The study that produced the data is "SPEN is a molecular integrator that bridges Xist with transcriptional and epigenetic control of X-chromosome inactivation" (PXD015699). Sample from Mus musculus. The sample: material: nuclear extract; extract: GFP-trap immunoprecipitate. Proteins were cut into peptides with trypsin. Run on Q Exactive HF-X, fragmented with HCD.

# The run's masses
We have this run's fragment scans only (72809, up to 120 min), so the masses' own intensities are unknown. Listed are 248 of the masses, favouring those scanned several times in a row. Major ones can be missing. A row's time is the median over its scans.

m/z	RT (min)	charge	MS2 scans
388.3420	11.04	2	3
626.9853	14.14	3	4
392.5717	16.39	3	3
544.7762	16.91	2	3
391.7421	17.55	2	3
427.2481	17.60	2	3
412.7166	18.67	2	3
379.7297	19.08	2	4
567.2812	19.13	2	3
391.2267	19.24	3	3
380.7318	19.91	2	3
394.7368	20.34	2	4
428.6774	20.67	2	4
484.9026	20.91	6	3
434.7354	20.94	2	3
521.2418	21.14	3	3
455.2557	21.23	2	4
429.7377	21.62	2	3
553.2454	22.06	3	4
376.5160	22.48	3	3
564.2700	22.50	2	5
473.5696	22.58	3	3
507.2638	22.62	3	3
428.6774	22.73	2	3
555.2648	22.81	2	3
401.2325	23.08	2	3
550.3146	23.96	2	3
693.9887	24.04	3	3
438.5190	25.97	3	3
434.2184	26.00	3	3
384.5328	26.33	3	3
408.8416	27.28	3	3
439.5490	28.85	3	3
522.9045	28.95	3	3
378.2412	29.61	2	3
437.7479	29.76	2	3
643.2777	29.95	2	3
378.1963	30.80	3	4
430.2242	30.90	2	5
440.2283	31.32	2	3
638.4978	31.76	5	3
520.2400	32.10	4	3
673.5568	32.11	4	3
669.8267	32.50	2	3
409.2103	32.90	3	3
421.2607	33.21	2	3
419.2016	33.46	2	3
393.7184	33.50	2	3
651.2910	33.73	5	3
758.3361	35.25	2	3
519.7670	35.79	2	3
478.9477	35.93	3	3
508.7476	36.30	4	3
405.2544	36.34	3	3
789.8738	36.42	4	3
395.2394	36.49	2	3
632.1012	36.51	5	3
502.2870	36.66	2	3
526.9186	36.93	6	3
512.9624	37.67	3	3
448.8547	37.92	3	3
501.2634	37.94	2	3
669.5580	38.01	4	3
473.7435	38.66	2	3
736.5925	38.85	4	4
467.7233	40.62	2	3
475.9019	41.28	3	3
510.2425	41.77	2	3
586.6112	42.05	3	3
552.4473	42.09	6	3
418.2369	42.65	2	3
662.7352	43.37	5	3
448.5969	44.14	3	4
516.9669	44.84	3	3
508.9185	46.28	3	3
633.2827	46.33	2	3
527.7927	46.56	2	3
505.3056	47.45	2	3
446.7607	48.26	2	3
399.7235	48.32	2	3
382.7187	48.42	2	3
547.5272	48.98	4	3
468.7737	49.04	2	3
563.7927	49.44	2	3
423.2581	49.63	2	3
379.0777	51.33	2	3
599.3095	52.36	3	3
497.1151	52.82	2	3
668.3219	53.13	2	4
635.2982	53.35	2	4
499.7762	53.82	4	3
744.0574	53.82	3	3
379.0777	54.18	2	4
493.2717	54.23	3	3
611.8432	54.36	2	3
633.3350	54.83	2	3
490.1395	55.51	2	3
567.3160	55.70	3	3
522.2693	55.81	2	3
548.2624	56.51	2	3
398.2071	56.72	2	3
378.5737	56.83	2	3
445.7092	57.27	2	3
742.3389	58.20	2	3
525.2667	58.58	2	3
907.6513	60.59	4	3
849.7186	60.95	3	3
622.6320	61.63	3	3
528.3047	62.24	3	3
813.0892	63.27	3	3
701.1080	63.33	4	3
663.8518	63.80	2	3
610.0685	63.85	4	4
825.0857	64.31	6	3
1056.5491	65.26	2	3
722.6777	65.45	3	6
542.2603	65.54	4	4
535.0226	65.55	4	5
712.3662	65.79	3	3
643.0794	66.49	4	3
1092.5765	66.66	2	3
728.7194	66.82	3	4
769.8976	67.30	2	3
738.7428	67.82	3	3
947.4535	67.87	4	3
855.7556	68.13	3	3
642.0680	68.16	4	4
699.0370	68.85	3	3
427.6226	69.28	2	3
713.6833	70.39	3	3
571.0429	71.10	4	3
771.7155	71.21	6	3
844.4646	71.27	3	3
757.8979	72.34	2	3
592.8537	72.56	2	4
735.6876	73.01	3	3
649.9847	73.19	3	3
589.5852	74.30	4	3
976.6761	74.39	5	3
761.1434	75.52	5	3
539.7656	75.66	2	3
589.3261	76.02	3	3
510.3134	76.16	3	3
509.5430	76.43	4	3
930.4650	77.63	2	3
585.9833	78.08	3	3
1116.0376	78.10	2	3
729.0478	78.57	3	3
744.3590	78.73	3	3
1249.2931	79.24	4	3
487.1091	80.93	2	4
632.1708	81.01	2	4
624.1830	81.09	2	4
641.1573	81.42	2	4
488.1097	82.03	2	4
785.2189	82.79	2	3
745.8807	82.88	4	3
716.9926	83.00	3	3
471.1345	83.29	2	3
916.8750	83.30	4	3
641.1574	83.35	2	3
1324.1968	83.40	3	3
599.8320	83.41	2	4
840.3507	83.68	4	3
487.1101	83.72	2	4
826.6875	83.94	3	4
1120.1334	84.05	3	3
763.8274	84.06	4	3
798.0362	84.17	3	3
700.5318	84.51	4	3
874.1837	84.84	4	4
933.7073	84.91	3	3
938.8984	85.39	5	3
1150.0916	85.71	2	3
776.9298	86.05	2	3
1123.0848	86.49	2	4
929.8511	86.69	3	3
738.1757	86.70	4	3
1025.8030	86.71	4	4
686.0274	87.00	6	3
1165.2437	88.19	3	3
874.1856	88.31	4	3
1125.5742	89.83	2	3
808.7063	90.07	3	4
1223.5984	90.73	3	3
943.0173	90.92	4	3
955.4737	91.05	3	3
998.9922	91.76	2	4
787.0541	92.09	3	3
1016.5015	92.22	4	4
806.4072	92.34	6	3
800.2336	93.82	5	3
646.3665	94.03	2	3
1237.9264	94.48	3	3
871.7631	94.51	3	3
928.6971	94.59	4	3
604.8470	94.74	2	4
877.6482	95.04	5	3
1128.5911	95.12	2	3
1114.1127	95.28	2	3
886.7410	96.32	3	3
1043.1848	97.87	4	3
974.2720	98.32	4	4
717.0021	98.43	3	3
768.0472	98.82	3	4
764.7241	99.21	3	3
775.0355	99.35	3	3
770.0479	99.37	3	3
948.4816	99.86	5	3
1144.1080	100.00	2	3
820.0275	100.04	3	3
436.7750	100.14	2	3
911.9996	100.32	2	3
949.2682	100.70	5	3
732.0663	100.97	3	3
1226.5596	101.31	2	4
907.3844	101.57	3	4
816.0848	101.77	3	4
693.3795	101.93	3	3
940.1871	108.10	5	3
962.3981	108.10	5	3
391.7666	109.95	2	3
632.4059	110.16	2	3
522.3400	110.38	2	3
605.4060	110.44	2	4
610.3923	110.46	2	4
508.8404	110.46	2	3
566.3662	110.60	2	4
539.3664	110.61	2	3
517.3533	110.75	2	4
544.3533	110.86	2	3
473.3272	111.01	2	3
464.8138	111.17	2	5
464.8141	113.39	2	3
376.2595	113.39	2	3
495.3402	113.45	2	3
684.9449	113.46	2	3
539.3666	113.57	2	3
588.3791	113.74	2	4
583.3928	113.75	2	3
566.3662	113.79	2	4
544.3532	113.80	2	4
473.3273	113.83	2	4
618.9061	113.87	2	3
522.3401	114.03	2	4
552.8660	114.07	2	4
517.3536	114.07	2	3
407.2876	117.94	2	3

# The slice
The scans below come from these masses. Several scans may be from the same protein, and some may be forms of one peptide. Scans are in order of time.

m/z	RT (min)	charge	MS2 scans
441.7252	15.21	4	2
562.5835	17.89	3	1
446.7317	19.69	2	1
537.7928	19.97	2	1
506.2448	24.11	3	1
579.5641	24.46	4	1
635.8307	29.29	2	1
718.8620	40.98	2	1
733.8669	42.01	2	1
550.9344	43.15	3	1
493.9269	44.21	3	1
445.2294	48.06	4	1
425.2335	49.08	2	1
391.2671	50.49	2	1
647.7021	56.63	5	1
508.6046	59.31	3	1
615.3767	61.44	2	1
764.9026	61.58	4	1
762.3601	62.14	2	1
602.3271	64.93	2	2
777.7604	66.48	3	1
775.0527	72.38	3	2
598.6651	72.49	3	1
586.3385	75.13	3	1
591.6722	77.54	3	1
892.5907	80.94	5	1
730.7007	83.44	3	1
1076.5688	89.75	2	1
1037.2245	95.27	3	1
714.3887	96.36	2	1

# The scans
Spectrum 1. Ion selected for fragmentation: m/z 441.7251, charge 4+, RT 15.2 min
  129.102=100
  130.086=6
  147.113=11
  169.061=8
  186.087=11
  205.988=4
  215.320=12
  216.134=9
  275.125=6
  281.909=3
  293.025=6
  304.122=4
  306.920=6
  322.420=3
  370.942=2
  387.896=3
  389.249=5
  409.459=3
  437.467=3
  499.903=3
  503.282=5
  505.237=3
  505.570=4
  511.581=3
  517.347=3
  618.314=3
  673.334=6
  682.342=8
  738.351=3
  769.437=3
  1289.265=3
Best candidate: SKGQENDHVHDKNKK (99%)
Source protein: Peptidyl-prolyl cis-trans isomerase G (Ppig, A2AR02)
Identified fragments: {"y1-H2O": 129.102, "y1": 147.113, "b2": 216.134, "y11²⁺": 682.342, "y1-NH3": 130.086, "y11-H2O²⁺": 673.334, "y3": 389.249, "y8²⁺": 503.282, "precursor-NH3⁴⁺": 437.467, "y4": 517.347, "y6": 769.437}

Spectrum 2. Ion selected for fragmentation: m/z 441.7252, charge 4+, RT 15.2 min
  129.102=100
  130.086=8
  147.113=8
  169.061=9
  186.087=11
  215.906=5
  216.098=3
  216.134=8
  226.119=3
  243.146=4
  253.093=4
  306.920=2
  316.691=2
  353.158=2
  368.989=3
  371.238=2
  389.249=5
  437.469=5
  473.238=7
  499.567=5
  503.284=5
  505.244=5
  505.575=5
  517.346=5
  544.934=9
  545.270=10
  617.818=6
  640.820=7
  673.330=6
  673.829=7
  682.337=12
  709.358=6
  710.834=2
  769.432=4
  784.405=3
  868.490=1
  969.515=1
The same precursor as scan 1 and at about the same time. The peaks in common include scan 1's b2, y1, y3, y4, y6, y8²⁺ and y11²⁺.
Best candidate: SKGQENDHVHDKNKK (99%)
Source protein: Peptidyl-prolyl cis-trans isomerase G (Ppig, A2AR02)
Identified fragments: {"y1-H2O": 129.102, "y11²⁺": 682.337, "y1-NH3": 130.086, "y1": 147.113, "b2": 216.134, "y11-NH3²⁺": 673.829, "y11-H2O²⁺": 673.330, "y10²⁺": 617.818, "y8²⁺": 503.284, "y4": 517.346, "y3": 389.249, "precursor-NH3⁴⁺": 437.469, "y6": 769.432, "y3-H2O": 371.238, "y5²⁺": 316.691}

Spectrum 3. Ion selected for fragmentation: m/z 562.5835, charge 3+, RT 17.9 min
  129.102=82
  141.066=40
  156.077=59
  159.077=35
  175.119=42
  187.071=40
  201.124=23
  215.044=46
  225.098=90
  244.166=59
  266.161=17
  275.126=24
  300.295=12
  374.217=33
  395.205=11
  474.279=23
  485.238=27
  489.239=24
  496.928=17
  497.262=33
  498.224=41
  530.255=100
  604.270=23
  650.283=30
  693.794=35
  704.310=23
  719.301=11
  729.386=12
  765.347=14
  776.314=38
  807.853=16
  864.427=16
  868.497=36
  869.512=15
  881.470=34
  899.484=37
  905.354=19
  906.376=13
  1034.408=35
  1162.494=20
Best candidate: ADLSHKEEGDDDQAR (99%)
Source protein: WD repeat and HMG-box DNA-binding protein 1 (Wdhd1, P59328)
Identified fragments: {"y1": 175.119, "b2": 187.071, "y7": 776.314, "y12²⁺": 693.794, "a2": 159.077, "y9": 1034.408, "y3": 374.217, "y11²⁺": 650.283, "y4": 489.239, "y5": 604.270, "y10": 1162.494, "y8": 905.354, "y14²⁺": 807.853, "y6": 719.301, "internal HKE": 395.205}

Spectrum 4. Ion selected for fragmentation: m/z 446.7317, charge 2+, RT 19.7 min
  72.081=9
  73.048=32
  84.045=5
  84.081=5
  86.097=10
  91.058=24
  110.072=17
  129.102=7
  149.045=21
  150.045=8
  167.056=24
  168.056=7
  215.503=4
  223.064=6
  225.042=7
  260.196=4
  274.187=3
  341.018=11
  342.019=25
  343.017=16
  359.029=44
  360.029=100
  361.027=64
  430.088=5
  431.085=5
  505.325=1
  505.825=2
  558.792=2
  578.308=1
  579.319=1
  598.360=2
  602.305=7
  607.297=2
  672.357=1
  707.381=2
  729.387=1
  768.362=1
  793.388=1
Best candidate: KMLEESR (30%) / anything else (70%)
Source protein: Short transient receptor potential channel 3 (Trpc3, Q9QZC1), if the peptide is right
Identified fragments: {"Imm-L/I": 86.097, "Imm-K-NH3": 84.081, "Imm-E-H2O": 84.045}

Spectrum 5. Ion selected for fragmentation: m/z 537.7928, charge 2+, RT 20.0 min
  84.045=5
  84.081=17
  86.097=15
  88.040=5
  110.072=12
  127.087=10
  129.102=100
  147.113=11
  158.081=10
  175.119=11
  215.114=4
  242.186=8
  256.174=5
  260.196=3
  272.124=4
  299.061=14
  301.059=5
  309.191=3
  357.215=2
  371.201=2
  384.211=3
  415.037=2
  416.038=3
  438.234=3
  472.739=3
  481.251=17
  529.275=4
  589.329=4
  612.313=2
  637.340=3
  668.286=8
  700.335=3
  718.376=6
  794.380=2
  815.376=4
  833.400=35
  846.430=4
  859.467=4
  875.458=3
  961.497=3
Best candidate: LKDENSQLK (99%)
Source protein: Hyaluronan mediated motility receptor (Hmmr, Q00547)
Identified fragments: {"y1-H2O": 129.102, "y7": 833.400, "y8²⁺": 481.251, "Imm-K-NH3": 84.081, "Imm-L/I": 86.097, "y1": 147.113, "b2": 242.186, "y6": 718.376, "Imm-E-H2O": 84.045, "Imm-D": 88.040, "y5": 589.329, "precursor-NH3²⁺": 529.275, "y2": 260.196, "y8-NH3²⁺": 472.739, "y8": 961.497, "b3": 357.215}

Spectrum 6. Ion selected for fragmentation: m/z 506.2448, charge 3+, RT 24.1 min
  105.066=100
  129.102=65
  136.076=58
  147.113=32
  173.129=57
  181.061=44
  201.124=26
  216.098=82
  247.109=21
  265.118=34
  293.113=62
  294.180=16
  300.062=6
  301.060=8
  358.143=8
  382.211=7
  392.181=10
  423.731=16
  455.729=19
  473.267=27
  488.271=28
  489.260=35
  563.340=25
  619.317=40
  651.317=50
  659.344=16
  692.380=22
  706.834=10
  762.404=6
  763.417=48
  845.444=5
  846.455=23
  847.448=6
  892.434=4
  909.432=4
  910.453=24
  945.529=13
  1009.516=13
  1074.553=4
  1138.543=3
Best candidate: SQYEVM(ox)AEQNR(+10)K(+8) (99%)
Identified fragments: {"b2": 216.098, "Imm-Y": 136.076, "y10²⁺": 651.317, "y6": 763.417, "y10-CH4SO²⁺": 619.317, "y4": 563.340, "y7": 910.453, "y7-CH4SO": 846.455, "y5": 692.380, "y7²⁺": 455.729, "y7-CH4SO²⁺": 423.731, "y8": 1009.516, "y11-NH3²⁺": 706.834, "internal YEV": 392.181, "y6²⁺": 382.211, "y7-H2O": 892.434}

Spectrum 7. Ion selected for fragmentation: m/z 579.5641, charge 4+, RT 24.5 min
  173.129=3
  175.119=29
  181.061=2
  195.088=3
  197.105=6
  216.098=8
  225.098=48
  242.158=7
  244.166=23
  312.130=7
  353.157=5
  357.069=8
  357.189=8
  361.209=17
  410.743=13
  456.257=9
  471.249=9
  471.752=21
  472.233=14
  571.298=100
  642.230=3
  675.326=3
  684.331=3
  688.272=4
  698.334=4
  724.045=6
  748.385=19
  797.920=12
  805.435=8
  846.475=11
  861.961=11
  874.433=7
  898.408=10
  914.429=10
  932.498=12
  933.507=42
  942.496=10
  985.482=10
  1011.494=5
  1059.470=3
Best candidate: RAEVHKVPRPENEQLRNDK (90%)
Source protein: Protein LSM14 homolog A (Lsm14a, Q8K2F8)
Identified fragments: {"y12²⁺": 748.385, "b6²⁺": 361.209, "b7²⁺": 410.743, "y13²⁺": 797.920, "y14²⁺": 861.961, "b4": 456.257, "b3": 357.189}

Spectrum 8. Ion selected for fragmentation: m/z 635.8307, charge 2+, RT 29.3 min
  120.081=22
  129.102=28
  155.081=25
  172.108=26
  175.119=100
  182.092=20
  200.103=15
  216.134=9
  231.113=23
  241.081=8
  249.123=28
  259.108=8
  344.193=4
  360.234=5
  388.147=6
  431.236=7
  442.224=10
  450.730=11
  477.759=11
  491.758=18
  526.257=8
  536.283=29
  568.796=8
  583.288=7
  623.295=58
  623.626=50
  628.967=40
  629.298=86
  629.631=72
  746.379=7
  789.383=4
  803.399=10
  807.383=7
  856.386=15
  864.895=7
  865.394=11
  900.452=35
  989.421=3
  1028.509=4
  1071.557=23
Best candidate: unidentified
Several fragments fit a peptide of similar m/z: EFEEESKQPGVSEQQR [z=3] - y1 175.119, y3 431.236, y6 746.379, y7 803.399, y8 900.452, y9 1028.509

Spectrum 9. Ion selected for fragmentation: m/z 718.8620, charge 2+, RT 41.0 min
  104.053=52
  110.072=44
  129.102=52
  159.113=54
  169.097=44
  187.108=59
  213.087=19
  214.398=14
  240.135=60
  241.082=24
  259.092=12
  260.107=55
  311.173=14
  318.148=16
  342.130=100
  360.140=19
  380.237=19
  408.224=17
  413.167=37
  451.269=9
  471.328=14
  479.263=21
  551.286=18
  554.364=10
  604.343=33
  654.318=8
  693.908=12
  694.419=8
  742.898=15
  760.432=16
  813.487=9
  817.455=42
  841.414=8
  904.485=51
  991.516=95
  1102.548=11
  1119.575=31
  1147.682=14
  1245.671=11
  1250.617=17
Best candidate: SVMQSSGGVTQSLR (99%)
Source protein: SUMO-interacting motif-containing protein 1 (Simc1, E9Q6E9)
Identified fragments: {"y10": 991.516, "b2": 187.108, "internal MQ": 260.107, "a2": 159.113, "Imm-M": 104.053, "y9": 904.485, "b2-H2O": 169.097, "y8": 817.455, "y5": 604.343, "y11": 1119.575, "y11-H2O²⁺": 551.286, "y12": 1250.617, "y7": 760.432, "b3": 318.148, "y11-NH3": 1102.548}

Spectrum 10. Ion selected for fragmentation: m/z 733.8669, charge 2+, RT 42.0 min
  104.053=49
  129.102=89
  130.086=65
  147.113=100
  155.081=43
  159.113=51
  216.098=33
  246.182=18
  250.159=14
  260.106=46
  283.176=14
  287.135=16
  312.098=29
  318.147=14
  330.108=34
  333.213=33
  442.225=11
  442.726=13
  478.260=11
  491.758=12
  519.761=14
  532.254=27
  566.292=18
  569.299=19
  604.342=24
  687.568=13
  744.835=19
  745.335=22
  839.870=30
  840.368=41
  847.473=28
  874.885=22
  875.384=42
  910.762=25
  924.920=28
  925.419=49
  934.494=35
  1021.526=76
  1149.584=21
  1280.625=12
Best candidate: SVMQSSGSVTQSLR (90%)
Source protein: SUMO-interacting motif-containing protein 1 (Simc1, E9Q6E9)
Identified fragments: {"y10": 1021.526, "a2": 159.113, "Imm-M": 104.053, "y9": 934.494, "y5": 604.342, "y11": 1149.584, "y11-H2O²⁺": 566.292, "b3": 318.147, "y12": 1280.625}

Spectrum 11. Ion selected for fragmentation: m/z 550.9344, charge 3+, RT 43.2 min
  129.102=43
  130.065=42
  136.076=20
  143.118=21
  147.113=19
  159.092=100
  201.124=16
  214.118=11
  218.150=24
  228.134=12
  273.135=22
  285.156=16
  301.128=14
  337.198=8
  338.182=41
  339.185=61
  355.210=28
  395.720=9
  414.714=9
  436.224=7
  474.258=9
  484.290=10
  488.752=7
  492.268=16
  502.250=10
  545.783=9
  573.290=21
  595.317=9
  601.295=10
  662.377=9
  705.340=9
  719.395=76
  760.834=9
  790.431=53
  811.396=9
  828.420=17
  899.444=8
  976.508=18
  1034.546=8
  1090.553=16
Best candidate: IQDMESELEKTEAK (90%)
Source protein: Hyaluronan mediated motility receptor (Hmmr, Q00547)
Identified fragments: {"y1-H2O": 129.102, "y2": 218.150, "y10-H2O²⁺": 573.290, "y1": 147.113, "y2-NH3": 201.124, "y8²⁺": 474.258, "y13-NH3²⁺": 760.834, "y12²⁺": 705.340, "y9": 1034.546}

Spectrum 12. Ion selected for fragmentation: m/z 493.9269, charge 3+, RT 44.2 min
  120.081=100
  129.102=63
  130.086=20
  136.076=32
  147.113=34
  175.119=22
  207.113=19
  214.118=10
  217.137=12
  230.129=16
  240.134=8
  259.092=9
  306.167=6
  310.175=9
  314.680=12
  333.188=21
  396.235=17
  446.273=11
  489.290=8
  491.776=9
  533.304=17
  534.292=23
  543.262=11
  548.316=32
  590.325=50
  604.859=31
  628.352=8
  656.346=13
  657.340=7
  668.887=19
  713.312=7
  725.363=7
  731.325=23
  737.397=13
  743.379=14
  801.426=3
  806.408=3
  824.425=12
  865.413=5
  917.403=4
Best candidate: SNRQGLSFGSLASR (99%)
Source protein: Mitochondrial import inner membrane translocase subunit TIM50 (Timm50, Q9D880)
Identified fragments: {"Imm-F": 120.081, "y6": 590.325, "y1": 175.119, "y3": 333.188, "y5": 533.304, "b7": 743.379, "b6": 656.346, "y7": 737.397, "y8": 824.425, "y4": 446.273, "b5": 543.262, "a6": 628.352, "b7-H2O": 725.363, "y8-H2O": 806.408}

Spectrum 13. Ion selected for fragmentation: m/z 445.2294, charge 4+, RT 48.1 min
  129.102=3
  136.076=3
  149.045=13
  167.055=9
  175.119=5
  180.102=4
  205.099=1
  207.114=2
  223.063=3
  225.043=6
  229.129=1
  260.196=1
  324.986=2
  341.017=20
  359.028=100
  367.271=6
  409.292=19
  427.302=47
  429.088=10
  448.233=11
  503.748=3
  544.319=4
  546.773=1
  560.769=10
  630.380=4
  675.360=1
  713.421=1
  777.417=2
Best candidate: RDNRVAYMNPIAMAR (90%)
Source protein: Protein FAM133B (Fam133b, Q9CVI2)
Identified fragments: {"y4": 448.233, "b9²⁺": 560.769, "y1": 175.119, "Imm-Y": 136.076, "b8²⁺": 503.748, "y2-NH3": 229.129}

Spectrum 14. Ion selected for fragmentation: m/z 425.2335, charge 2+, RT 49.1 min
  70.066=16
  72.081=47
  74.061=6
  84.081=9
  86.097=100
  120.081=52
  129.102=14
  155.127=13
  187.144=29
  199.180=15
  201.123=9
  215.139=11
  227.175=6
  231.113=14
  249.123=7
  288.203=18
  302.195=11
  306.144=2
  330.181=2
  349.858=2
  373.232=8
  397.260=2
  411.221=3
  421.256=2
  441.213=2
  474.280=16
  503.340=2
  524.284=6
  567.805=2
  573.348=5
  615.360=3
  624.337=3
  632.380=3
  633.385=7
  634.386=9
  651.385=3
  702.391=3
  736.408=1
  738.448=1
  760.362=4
Best candidate: EFVTAFK(+8) (85%) / anything else (15%)
Source protein: Protein disulfide-isomerase A4 (Pdia4, P08003)
Identified fragments: {"Imm-F": 120.081, "Imm-V": 72.081, "y4": 474.280, "y1": 155.127, "y2": 302.195, "y3": 373.232, "a2": 249.123, "Imm-T": 74.061, "y5": 573.348}

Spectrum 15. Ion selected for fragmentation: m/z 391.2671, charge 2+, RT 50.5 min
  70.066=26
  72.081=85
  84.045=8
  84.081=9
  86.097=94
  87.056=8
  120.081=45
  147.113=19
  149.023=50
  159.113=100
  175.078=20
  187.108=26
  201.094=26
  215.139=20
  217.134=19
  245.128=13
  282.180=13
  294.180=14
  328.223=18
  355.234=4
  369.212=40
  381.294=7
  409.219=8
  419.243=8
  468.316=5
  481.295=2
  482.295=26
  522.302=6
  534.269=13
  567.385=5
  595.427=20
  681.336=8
Best candidate: none found

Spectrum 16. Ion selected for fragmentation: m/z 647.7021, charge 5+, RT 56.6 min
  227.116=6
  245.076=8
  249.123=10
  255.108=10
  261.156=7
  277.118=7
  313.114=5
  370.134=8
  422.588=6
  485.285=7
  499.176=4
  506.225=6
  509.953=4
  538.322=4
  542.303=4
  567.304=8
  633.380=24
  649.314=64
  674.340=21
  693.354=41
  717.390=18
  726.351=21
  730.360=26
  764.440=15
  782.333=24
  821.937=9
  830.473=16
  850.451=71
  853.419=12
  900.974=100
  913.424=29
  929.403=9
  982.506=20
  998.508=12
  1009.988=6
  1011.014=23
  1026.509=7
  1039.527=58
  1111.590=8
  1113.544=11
Best candidate: FEKDFDFESANAQFNKEEIDREFHNK (90%)
Source protein: Protein LSM14 homolog A (Lsm14a, Q8K2F8)
Identified fragments: {"b6": 782.333, "y18³⁺": 726.351, "y13²⁺": 853.419, "a2": 249.123, "b7": 929.403, "b2": 277.118, "y2": 261.156, "y16²⁺": 1009.988}

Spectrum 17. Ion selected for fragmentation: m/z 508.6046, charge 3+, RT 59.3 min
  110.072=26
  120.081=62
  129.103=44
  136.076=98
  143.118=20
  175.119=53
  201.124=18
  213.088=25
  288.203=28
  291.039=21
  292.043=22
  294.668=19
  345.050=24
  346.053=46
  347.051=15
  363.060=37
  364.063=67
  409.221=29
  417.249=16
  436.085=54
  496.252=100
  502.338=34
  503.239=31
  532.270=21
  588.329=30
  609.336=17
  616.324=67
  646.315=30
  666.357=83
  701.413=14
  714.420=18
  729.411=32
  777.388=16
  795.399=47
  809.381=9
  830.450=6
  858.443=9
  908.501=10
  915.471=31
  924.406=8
Best candidate: MRQSILEGLSFSR (99%)
Source protein: Constitutive coactivator of PPAR-gamma-like protein 1 (FAM120A, Q6A0A9)
Identified fragments: {"y4": 496.252, "y6": 666.357, "b5": 616.324, "Imm-F": 120.081, "y1": 175.119, "y7": 795.399, "b6": 729.411, "b8": 915.471, "b4": 503.239, "a5": 588.329, "y3": 409.221, "internal SI": 201.124, "y5": 609.336, "y7-H2O": 777.388, "a6": 701.413, "b7": 858.443}

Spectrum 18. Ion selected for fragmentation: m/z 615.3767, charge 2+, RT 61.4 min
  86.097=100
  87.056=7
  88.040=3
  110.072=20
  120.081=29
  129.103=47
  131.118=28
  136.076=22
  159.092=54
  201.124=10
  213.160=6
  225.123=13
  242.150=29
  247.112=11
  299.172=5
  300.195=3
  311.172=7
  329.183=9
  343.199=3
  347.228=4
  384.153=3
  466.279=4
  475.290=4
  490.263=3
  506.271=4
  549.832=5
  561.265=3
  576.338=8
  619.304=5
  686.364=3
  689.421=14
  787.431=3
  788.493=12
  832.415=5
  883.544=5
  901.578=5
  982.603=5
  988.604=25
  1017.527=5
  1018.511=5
Best candidate: LQSLVLTQLSK (99%)
Source protein: Ankyrin repeat domain 12 (Ankrd12, G5E893)
Identified fragments: {"Imm-L/I": 86.097, "y1-H2O": 129.103, "b2": 242.150, "y9": 988.604, "y6": 689.421, "b2-NH3": 225.123, "y7": 788.493, "internal SL": 201.124, "b3": 329.183, "y5": 576.338, "b3-H2O": 311.172, "internal LV": 213.160, "y8": 901.578, "y10-H2O²⁺": 549.832, "y3": 347.228, "y4": 475.290, "internal SLV": 300.195, "internal LTQ": 343.199}

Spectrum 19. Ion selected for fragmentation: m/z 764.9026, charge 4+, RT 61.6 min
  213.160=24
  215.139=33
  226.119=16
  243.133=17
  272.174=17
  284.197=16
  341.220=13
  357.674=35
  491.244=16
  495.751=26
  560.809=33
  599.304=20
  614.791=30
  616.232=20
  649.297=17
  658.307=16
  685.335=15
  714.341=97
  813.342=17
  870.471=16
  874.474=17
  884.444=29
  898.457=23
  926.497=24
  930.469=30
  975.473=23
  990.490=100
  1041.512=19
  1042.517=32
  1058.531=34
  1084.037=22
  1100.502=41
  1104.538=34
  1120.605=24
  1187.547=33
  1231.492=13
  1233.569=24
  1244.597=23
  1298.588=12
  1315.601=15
Best candidate: LTLNLKEDEIEAHVPKENVGLPEESPR (60%) / anything else (40%)
Source protein: Protein ELYS (Ahctf1, Q8CJF7), if the peptide is right
Identified fragments: {"y6": 714.341, "y6²⁺": 357.674, "b2": 215.139, "y8": 884.444, "y2": 272.174}

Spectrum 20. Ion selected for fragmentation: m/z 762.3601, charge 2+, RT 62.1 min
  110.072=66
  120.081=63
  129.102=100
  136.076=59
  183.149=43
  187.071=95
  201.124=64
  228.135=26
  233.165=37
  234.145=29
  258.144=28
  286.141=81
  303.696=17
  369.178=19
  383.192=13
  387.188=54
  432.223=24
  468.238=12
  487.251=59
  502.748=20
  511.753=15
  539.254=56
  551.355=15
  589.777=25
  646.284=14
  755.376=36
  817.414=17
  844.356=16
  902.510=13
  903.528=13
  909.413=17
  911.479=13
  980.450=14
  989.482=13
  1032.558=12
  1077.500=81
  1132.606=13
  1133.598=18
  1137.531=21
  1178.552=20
Best candidate: not identified

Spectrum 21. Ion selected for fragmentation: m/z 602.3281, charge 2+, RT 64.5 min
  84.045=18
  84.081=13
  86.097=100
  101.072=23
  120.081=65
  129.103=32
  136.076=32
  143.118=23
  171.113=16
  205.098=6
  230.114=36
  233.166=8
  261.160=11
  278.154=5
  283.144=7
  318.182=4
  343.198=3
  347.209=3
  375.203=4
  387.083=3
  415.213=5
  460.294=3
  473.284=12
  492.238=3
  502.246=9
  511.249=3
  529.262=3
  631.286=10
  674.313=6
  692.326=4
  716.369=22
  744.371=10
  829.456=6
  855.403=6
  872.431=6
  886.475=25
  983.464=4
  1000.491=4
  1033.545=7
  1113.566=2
Best candidate: GLFGLNEGQLR (99%)
Source protein: Zinc finger CCCH-type antiviral protein 1-like (Zc3hav1l, Q8BFR1)
Identified fragments: {"Imm-L/I": 86.097, "Imm-F": 120.081, "y8": 886.475, "a2": 143.118, "Imm-Q": 101.072, "y6": 716.369, "Imm-E-H2O": 84.045, "b2": 171.113, "y4": 473.284, "internal LF": 261.160, "internal LF-CO": 233.166, "y9": 1033.545, "y7": 829.456, "internal FG": 205.098, "b4": 375.203, "b3": 318.182, "a4": 347.209}
Likely interfering peptide: LGTQEYLQQLESHMK [z=3] - y2 278.154, y3 415.213, y4 502.246, b5 529.262, y5 631.286, b6 692.326, y6 744.371, y7 872.431, y8 1000.491

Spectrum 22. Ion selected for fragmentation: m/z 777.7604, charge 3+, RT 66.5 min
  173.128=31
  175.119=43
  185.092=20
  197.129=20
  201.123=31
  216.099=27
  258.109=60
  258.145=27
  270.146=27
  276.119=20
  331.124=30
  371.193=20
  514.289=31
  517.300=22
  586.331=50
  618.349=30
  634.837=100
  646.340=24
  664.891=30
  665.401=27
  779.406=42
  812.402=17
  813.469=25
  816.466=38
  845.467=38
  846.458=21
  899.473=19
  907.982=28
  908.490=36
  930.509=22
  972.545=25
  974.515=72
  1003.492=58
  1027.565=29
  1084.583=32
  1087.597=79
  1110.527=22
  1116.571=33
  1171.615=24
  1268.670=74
Best candidate: SSTLKEIEDLKLENLTLQEK (99%)
Source protein: Hyaluronan mediated motility receptor (Hmmr, Q00547)
Identified fragments: {"y9": 1087.597, "y8": 974.515, "b3-H2O": 258.109, "b9": 1003.492, "y7": 845.467, "b16²⁺+i": 908.490, "b10": 1116.571, "b19-NH3²⁺": 1084.583, "y11²⁺": 664.891, "y5": 618.349, "b16²⁺": 907.982, "y2-H2O": 258.145, "b6": 646.340, "b5": 517.300, "b4-H2O": 371.193, "b3": 276.119, "b16-NH3²⁺": 899.473}

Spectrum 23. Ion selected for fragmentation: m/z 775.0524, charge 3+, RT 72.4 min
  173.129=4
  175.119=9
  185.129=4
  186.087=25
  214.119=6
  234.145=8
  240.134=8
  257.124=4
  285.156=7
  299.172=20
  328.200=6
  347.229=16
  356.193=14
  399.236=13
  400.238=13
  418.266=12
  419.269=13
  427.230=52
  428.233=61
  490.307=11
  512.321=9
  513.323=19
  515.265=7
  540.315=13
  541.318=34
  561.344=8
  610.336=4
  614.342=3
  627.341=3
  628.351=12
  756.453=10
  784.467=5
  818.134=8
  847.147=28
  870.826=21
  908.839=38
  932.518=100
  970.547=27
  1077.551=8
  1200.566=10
Best candidate: TAEKENVMTELTMEINKWR (60%) / anything else (40%)
Source protein: Hyaluronan mediated motility receptor (Hmmr, Q00547), if the peptide is right
Identified fragments: {"y1": 175.119, "y8": 1077.551}

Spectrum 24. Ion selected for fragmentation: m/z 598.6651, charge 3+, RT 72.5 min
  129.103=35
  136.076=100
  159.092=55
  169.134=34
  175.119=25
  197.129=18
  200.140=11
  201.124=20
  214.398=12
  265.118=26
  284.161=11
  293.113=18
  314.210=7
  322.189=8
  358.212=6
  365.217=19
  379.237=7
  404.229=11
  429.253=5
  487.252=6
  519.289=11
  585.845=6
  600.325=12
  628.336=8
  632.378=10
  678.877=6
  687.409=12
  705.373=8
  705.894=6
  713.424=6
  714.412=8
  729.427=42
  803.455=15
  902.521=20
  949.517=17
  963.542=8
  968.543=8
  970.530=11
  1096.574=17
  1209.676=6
Best candidate: STPVSILFGYPLSERK (90%)
Source protein: Ankyrin repeat domain 12 (Ankrd12, G5E893)
Identified fragments: {"Imm-Y": 136.076, "y6": 729.427, "y1-H2O": 129.103, "y6²⁺": 365.217, "y9": 1096.574, "y8": 949.517, "y14²⁺": 803.455, "internal PVS": 284.161, "y4": 519.289, "y5": 632.378, "internal SIL": 314.210, "y10": 1209.676}

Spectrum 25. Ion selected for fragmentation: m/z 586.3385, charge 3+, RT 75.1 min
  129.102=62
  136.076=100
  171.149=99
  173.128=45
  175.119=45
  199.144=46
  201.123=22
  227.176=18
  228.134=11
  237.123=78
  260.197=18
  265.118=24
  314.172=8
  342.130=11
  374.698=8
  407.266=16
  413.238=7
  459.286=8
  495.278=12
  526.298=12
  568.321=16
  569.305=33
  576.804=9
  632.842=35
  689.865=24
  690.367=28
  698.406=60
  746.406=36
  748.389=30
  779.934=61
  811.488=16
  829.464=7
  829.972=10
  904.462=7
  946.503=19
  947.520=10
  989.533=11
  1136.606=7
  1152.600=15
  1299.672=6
Best candidate: VVYPIRAPLPEDFLK (90%)
Source protein: PR domain zinc finger protein 1 (Prdm1, Q60636)
Identified fragments: {"Imm-Y": 136.076, "a2": 171.149, "y1-H2O": 129.102, "y13²⁺": 779.934, "y12²⁺": 698.406, "b2": 199.144, "y6": 748.389, "y2": 260.197, "y3": 407.266, "internal PED": 342.130, "y14²⁺+i": 829.972, "y6²⁺": 374.698, "y14²⁺": 829.464}

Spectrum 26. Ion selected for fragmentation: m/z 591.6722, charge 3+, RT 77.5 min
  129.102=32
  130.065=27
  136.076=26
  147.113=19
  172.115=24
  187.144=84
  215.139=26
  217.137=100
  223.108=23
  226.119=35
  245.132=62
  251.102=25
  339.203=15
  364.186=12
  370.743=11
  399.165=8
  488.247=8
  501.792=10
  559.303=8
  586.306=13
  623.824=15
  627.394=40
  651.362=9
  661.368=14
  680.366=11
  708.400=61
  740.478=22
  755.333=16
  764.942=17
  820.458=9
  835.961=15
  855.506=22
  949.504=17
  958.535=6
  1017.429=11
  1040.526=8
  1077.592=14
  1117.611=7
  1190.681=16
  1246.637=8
Best candidate: MLIPQLKESLQTLMK (99%)
Source protein: Mediator of RNA polymerase II transcription subunit 29 (Med29, Q9DB91)
Identified fragments: {"a2": 217.137, "b2": 245.132, "y12²⁺": 708.400, "y1-H2O": 129.102, "y1": 147.113, "y13²⁺": 764.942, "y8": 949.504, "y10": 1190.681, "internal IPQ": 339.203, "y9": 1077.592, "y11-NH3²⁺": 651.362, "y7": 820.458}

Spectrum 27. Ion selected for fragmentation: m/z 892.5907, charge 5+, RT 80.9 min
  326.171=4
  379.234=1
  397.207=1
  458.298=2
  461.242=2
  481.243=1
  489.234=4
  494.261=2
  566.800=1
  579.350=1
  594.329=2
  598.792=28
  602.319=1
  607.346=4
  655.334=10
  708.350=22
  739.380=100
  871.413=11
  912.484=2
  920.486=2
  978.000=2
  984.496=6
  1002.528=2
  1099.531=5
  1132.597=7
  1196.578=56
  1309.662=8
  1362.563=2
Best candidate: no confident match

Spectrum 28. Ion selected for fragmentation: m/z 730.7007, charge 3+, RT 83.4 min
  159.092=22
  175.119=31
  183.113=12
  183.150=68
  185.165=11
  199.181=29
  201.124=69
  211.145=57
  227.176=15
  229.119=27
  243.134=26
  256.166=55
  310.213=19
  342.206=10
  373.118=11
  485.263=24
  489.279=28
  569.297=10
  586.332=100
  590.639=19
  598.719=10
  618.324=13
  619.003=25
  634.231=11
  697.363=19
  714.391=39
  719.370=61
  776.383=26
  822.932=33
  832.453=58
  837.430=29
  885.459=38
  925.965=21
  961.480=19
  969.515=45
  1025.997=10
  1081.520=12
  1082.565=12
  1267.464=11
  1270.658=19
Best candidate: unidentified
Several fragments fit a peptide of similar m/z: AALLEVFQEAHEQSVGMLHLTESINR [z=4] - y1 175.119, b3 256.166, y4 489.279, y5 618.324, y6 719.370, y7 832.453, y8 969.515, y11 1270.658

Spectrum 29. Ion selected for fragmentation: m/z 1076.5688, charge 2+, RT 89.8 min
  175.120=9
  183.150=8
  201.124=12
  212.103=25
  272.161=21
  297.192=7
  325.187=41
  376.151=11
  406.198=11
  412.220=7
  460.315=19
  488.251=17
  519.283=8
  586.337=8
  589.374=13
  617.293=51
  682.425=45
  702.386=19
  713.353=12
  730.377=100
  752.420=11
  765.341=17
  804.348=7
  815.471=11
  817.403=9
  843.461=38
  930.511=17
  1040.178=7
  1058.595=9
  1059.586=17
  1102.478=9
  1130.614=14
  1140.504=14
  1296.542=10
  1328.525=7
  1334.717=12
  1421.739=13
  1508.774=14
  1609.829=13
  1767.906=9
Best candidate: SLALSATSSGFAEFTPPSILR (99%)
Source protein: Protein ELYS (Ahctf1, Q8CJF7)
Identified fragments: {"y6": 682.425, "b3": 272.161, "y9": 1059.586, "y10": 1130.614, "y14": 1508.774, "y13": 1421.739, "y15": 1609.829, "y12": 1334.717, "b2": 201.124, "y1": 175.120, "y17": 1767.906}

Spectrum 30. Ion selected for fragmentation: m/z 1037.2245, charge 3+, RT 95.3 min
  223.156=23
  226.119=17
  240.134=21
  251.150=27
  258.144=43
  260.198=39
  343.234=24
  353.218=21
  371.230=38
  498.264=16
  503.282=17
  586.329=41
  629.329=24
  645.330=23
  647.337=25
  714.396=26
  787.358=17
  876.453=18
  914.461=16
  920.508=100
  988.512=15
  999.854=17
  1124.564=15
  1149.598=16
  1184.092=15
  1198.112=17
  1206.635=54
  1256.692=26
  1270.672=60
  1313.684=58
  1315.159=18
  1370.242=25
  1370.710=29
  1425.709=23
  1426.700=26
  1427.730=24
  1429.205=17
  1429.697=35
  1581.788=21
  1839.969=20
Best candidate: IGSLIDVNQSKDPEGLRVFYYLVQDLK (90%)
Source protein: Protein mago nashi homolog (Magoh, P61327) (or a close relative)
Identified fragments: {"y15²⁺": 920.508, "b12": 1270.672, "y22²⁺": 1313.684, "y20²⁺": 1206.635, "b3": 258.144, "y2": 260.198, "b4": 371.230, "y23²⁺": 1370.242, "a4": 343.234, "b3-H2O": 240.134, "b4-H2O": 353.218, "y15": 1839.969, "y4": 503.282, "b21²⁺": 1198.112, "y19²⁺": 1149.598}

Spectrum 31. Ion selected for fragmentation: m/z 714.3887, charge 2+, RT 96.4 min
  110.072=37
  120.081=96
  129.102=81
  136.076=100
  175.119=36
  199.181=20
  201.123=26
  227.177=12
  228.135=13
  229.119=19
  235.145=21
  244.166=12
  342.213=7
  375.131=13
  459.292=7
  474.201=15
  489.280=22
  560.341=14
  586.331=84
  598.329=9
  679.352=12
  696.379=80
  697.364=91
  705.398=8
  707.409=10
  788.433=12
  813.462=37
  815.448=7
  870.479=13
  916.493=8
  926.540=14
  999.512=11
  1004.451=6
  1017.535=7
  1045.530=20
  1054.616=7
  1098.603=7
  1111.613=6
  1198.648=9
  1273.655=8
Best candidate: R(+10)TPQADK(+8)TEEVK(+8) (45%) / anything else (55%)
Source protein: WD repeat and HMG-box DNA-binding protein 1 (Wdhd1, P59328), if the peptide is right
Identified fragments: {"b9": 1045.530, "b6": 679.352, "b8": 916.493, "b11": 1273.655, "b7": 815.448}

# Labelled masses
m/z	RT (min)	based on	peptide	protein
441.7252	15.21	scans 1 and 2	SKGQENDHVHDKNKK	Ppig
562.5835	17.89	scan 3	ADLSHKEEGDDDQAR	Wdhd1
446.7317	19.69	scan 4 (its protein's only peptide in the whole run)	KMLEESR (only a guess)	Trpc3, if the peptide is right (rests on one peptide)
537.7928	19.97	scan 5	LKDENSQLK	Hmmr
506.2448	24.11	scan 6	SQYEVM(ox)AEQNR(+10)K(+8)	-
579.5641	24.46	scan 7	RAEVHKVPRPENEQLRNDK	Lsm14a
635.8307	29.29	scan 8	not assigned	-
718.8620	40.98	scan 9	SVMQSSGGVTQSLR	Simc1
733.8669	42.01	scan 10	SVMQSSGSVTQSLR	Simc1
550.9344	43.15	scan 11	IQDMESELEKTEAK	Hmmr
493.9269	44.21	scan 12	SNRQGLSFGSLASR	Timm50
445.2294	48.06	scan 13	RDNRVAYMNPIAMAR	Fam133b
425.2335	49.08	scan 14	EFVTAFK(+8)	Pdia4
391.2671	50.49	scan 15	not assigned	-
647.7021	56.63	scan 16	FEKDFDFESANAQFNKEEIDREFHNK	Lsm14a
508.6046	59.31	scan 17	MRQSILEGLSFSR	FAM120A
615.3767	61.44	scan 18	LQSLVLTQLSK	Ankrd12
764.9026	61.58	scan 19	LTLNLKEDEIEAHVPKENVGLPEESPR (uncertain)	Ahctf1, if the peptide is right
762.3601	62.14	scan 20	not assigned	-
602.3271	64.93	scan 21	GLFGLNEGQLR	Zc3hav1l
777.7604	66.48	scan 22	SSTLKEIEDLKLENLTLQEK	Hmmr
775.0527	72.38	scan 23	TAEKENVMTELTMEINKWR (uncertain)	Hmmr, if the peptide is right
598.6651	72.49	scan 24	STPVSILFGYPLSERK	Ankrd12
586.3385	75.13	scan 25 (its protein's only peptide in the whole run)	VVYPIRAPLPEDFLK	Prdm1 (rests on one peptide)
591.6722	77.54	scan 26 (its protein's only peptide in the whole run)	MLIPQLKESLQTLMK	Med29 (rests on one peptide)
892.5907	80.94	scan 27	not assigned	-
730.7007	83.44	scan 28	not assigned	-
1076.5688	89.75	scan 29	SLALSATSSGFAEFTPPSILR	Ahctf1
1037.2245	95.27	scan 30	IGSLIDVNQSKDPEGLRVFYYLVQDLK	Magoh (or a close relative)
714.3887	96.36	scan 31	R(+10)TPQADK(+8)TEEVK(+8) (only a guess)	Wdhd1, if the peptide is right

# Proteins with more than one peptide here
- Scans 5, 11 and 22: 3 peptides of Hyaluronan mediated motility receptor (Hmmr, Q00547). These scans cover residues 106-119, 548-567 and 728-736 of its 794 residues. Scan 23 may belong here too.
- Scans 7 and 16: 2 peptides of Protein LSM14 homolog A (Lsm14a, Q8K2F8). These scans cover residues 238-256 and 291-316 of its 462 residues.
- Scans 9 and 10: 2 peptides of SUMO-interacting motif-containing protein 1 (Simc1, E9Q6E9). These scans cover residues 401-414 and 513-526 of its 1354 residues.
- Scans 18 and 24: 2 peptides of Ankyrin repeat domain 12 (Ankrd12, G5E893). These scans cover residues 120-135 and 1616-1626 of its 2041 residues.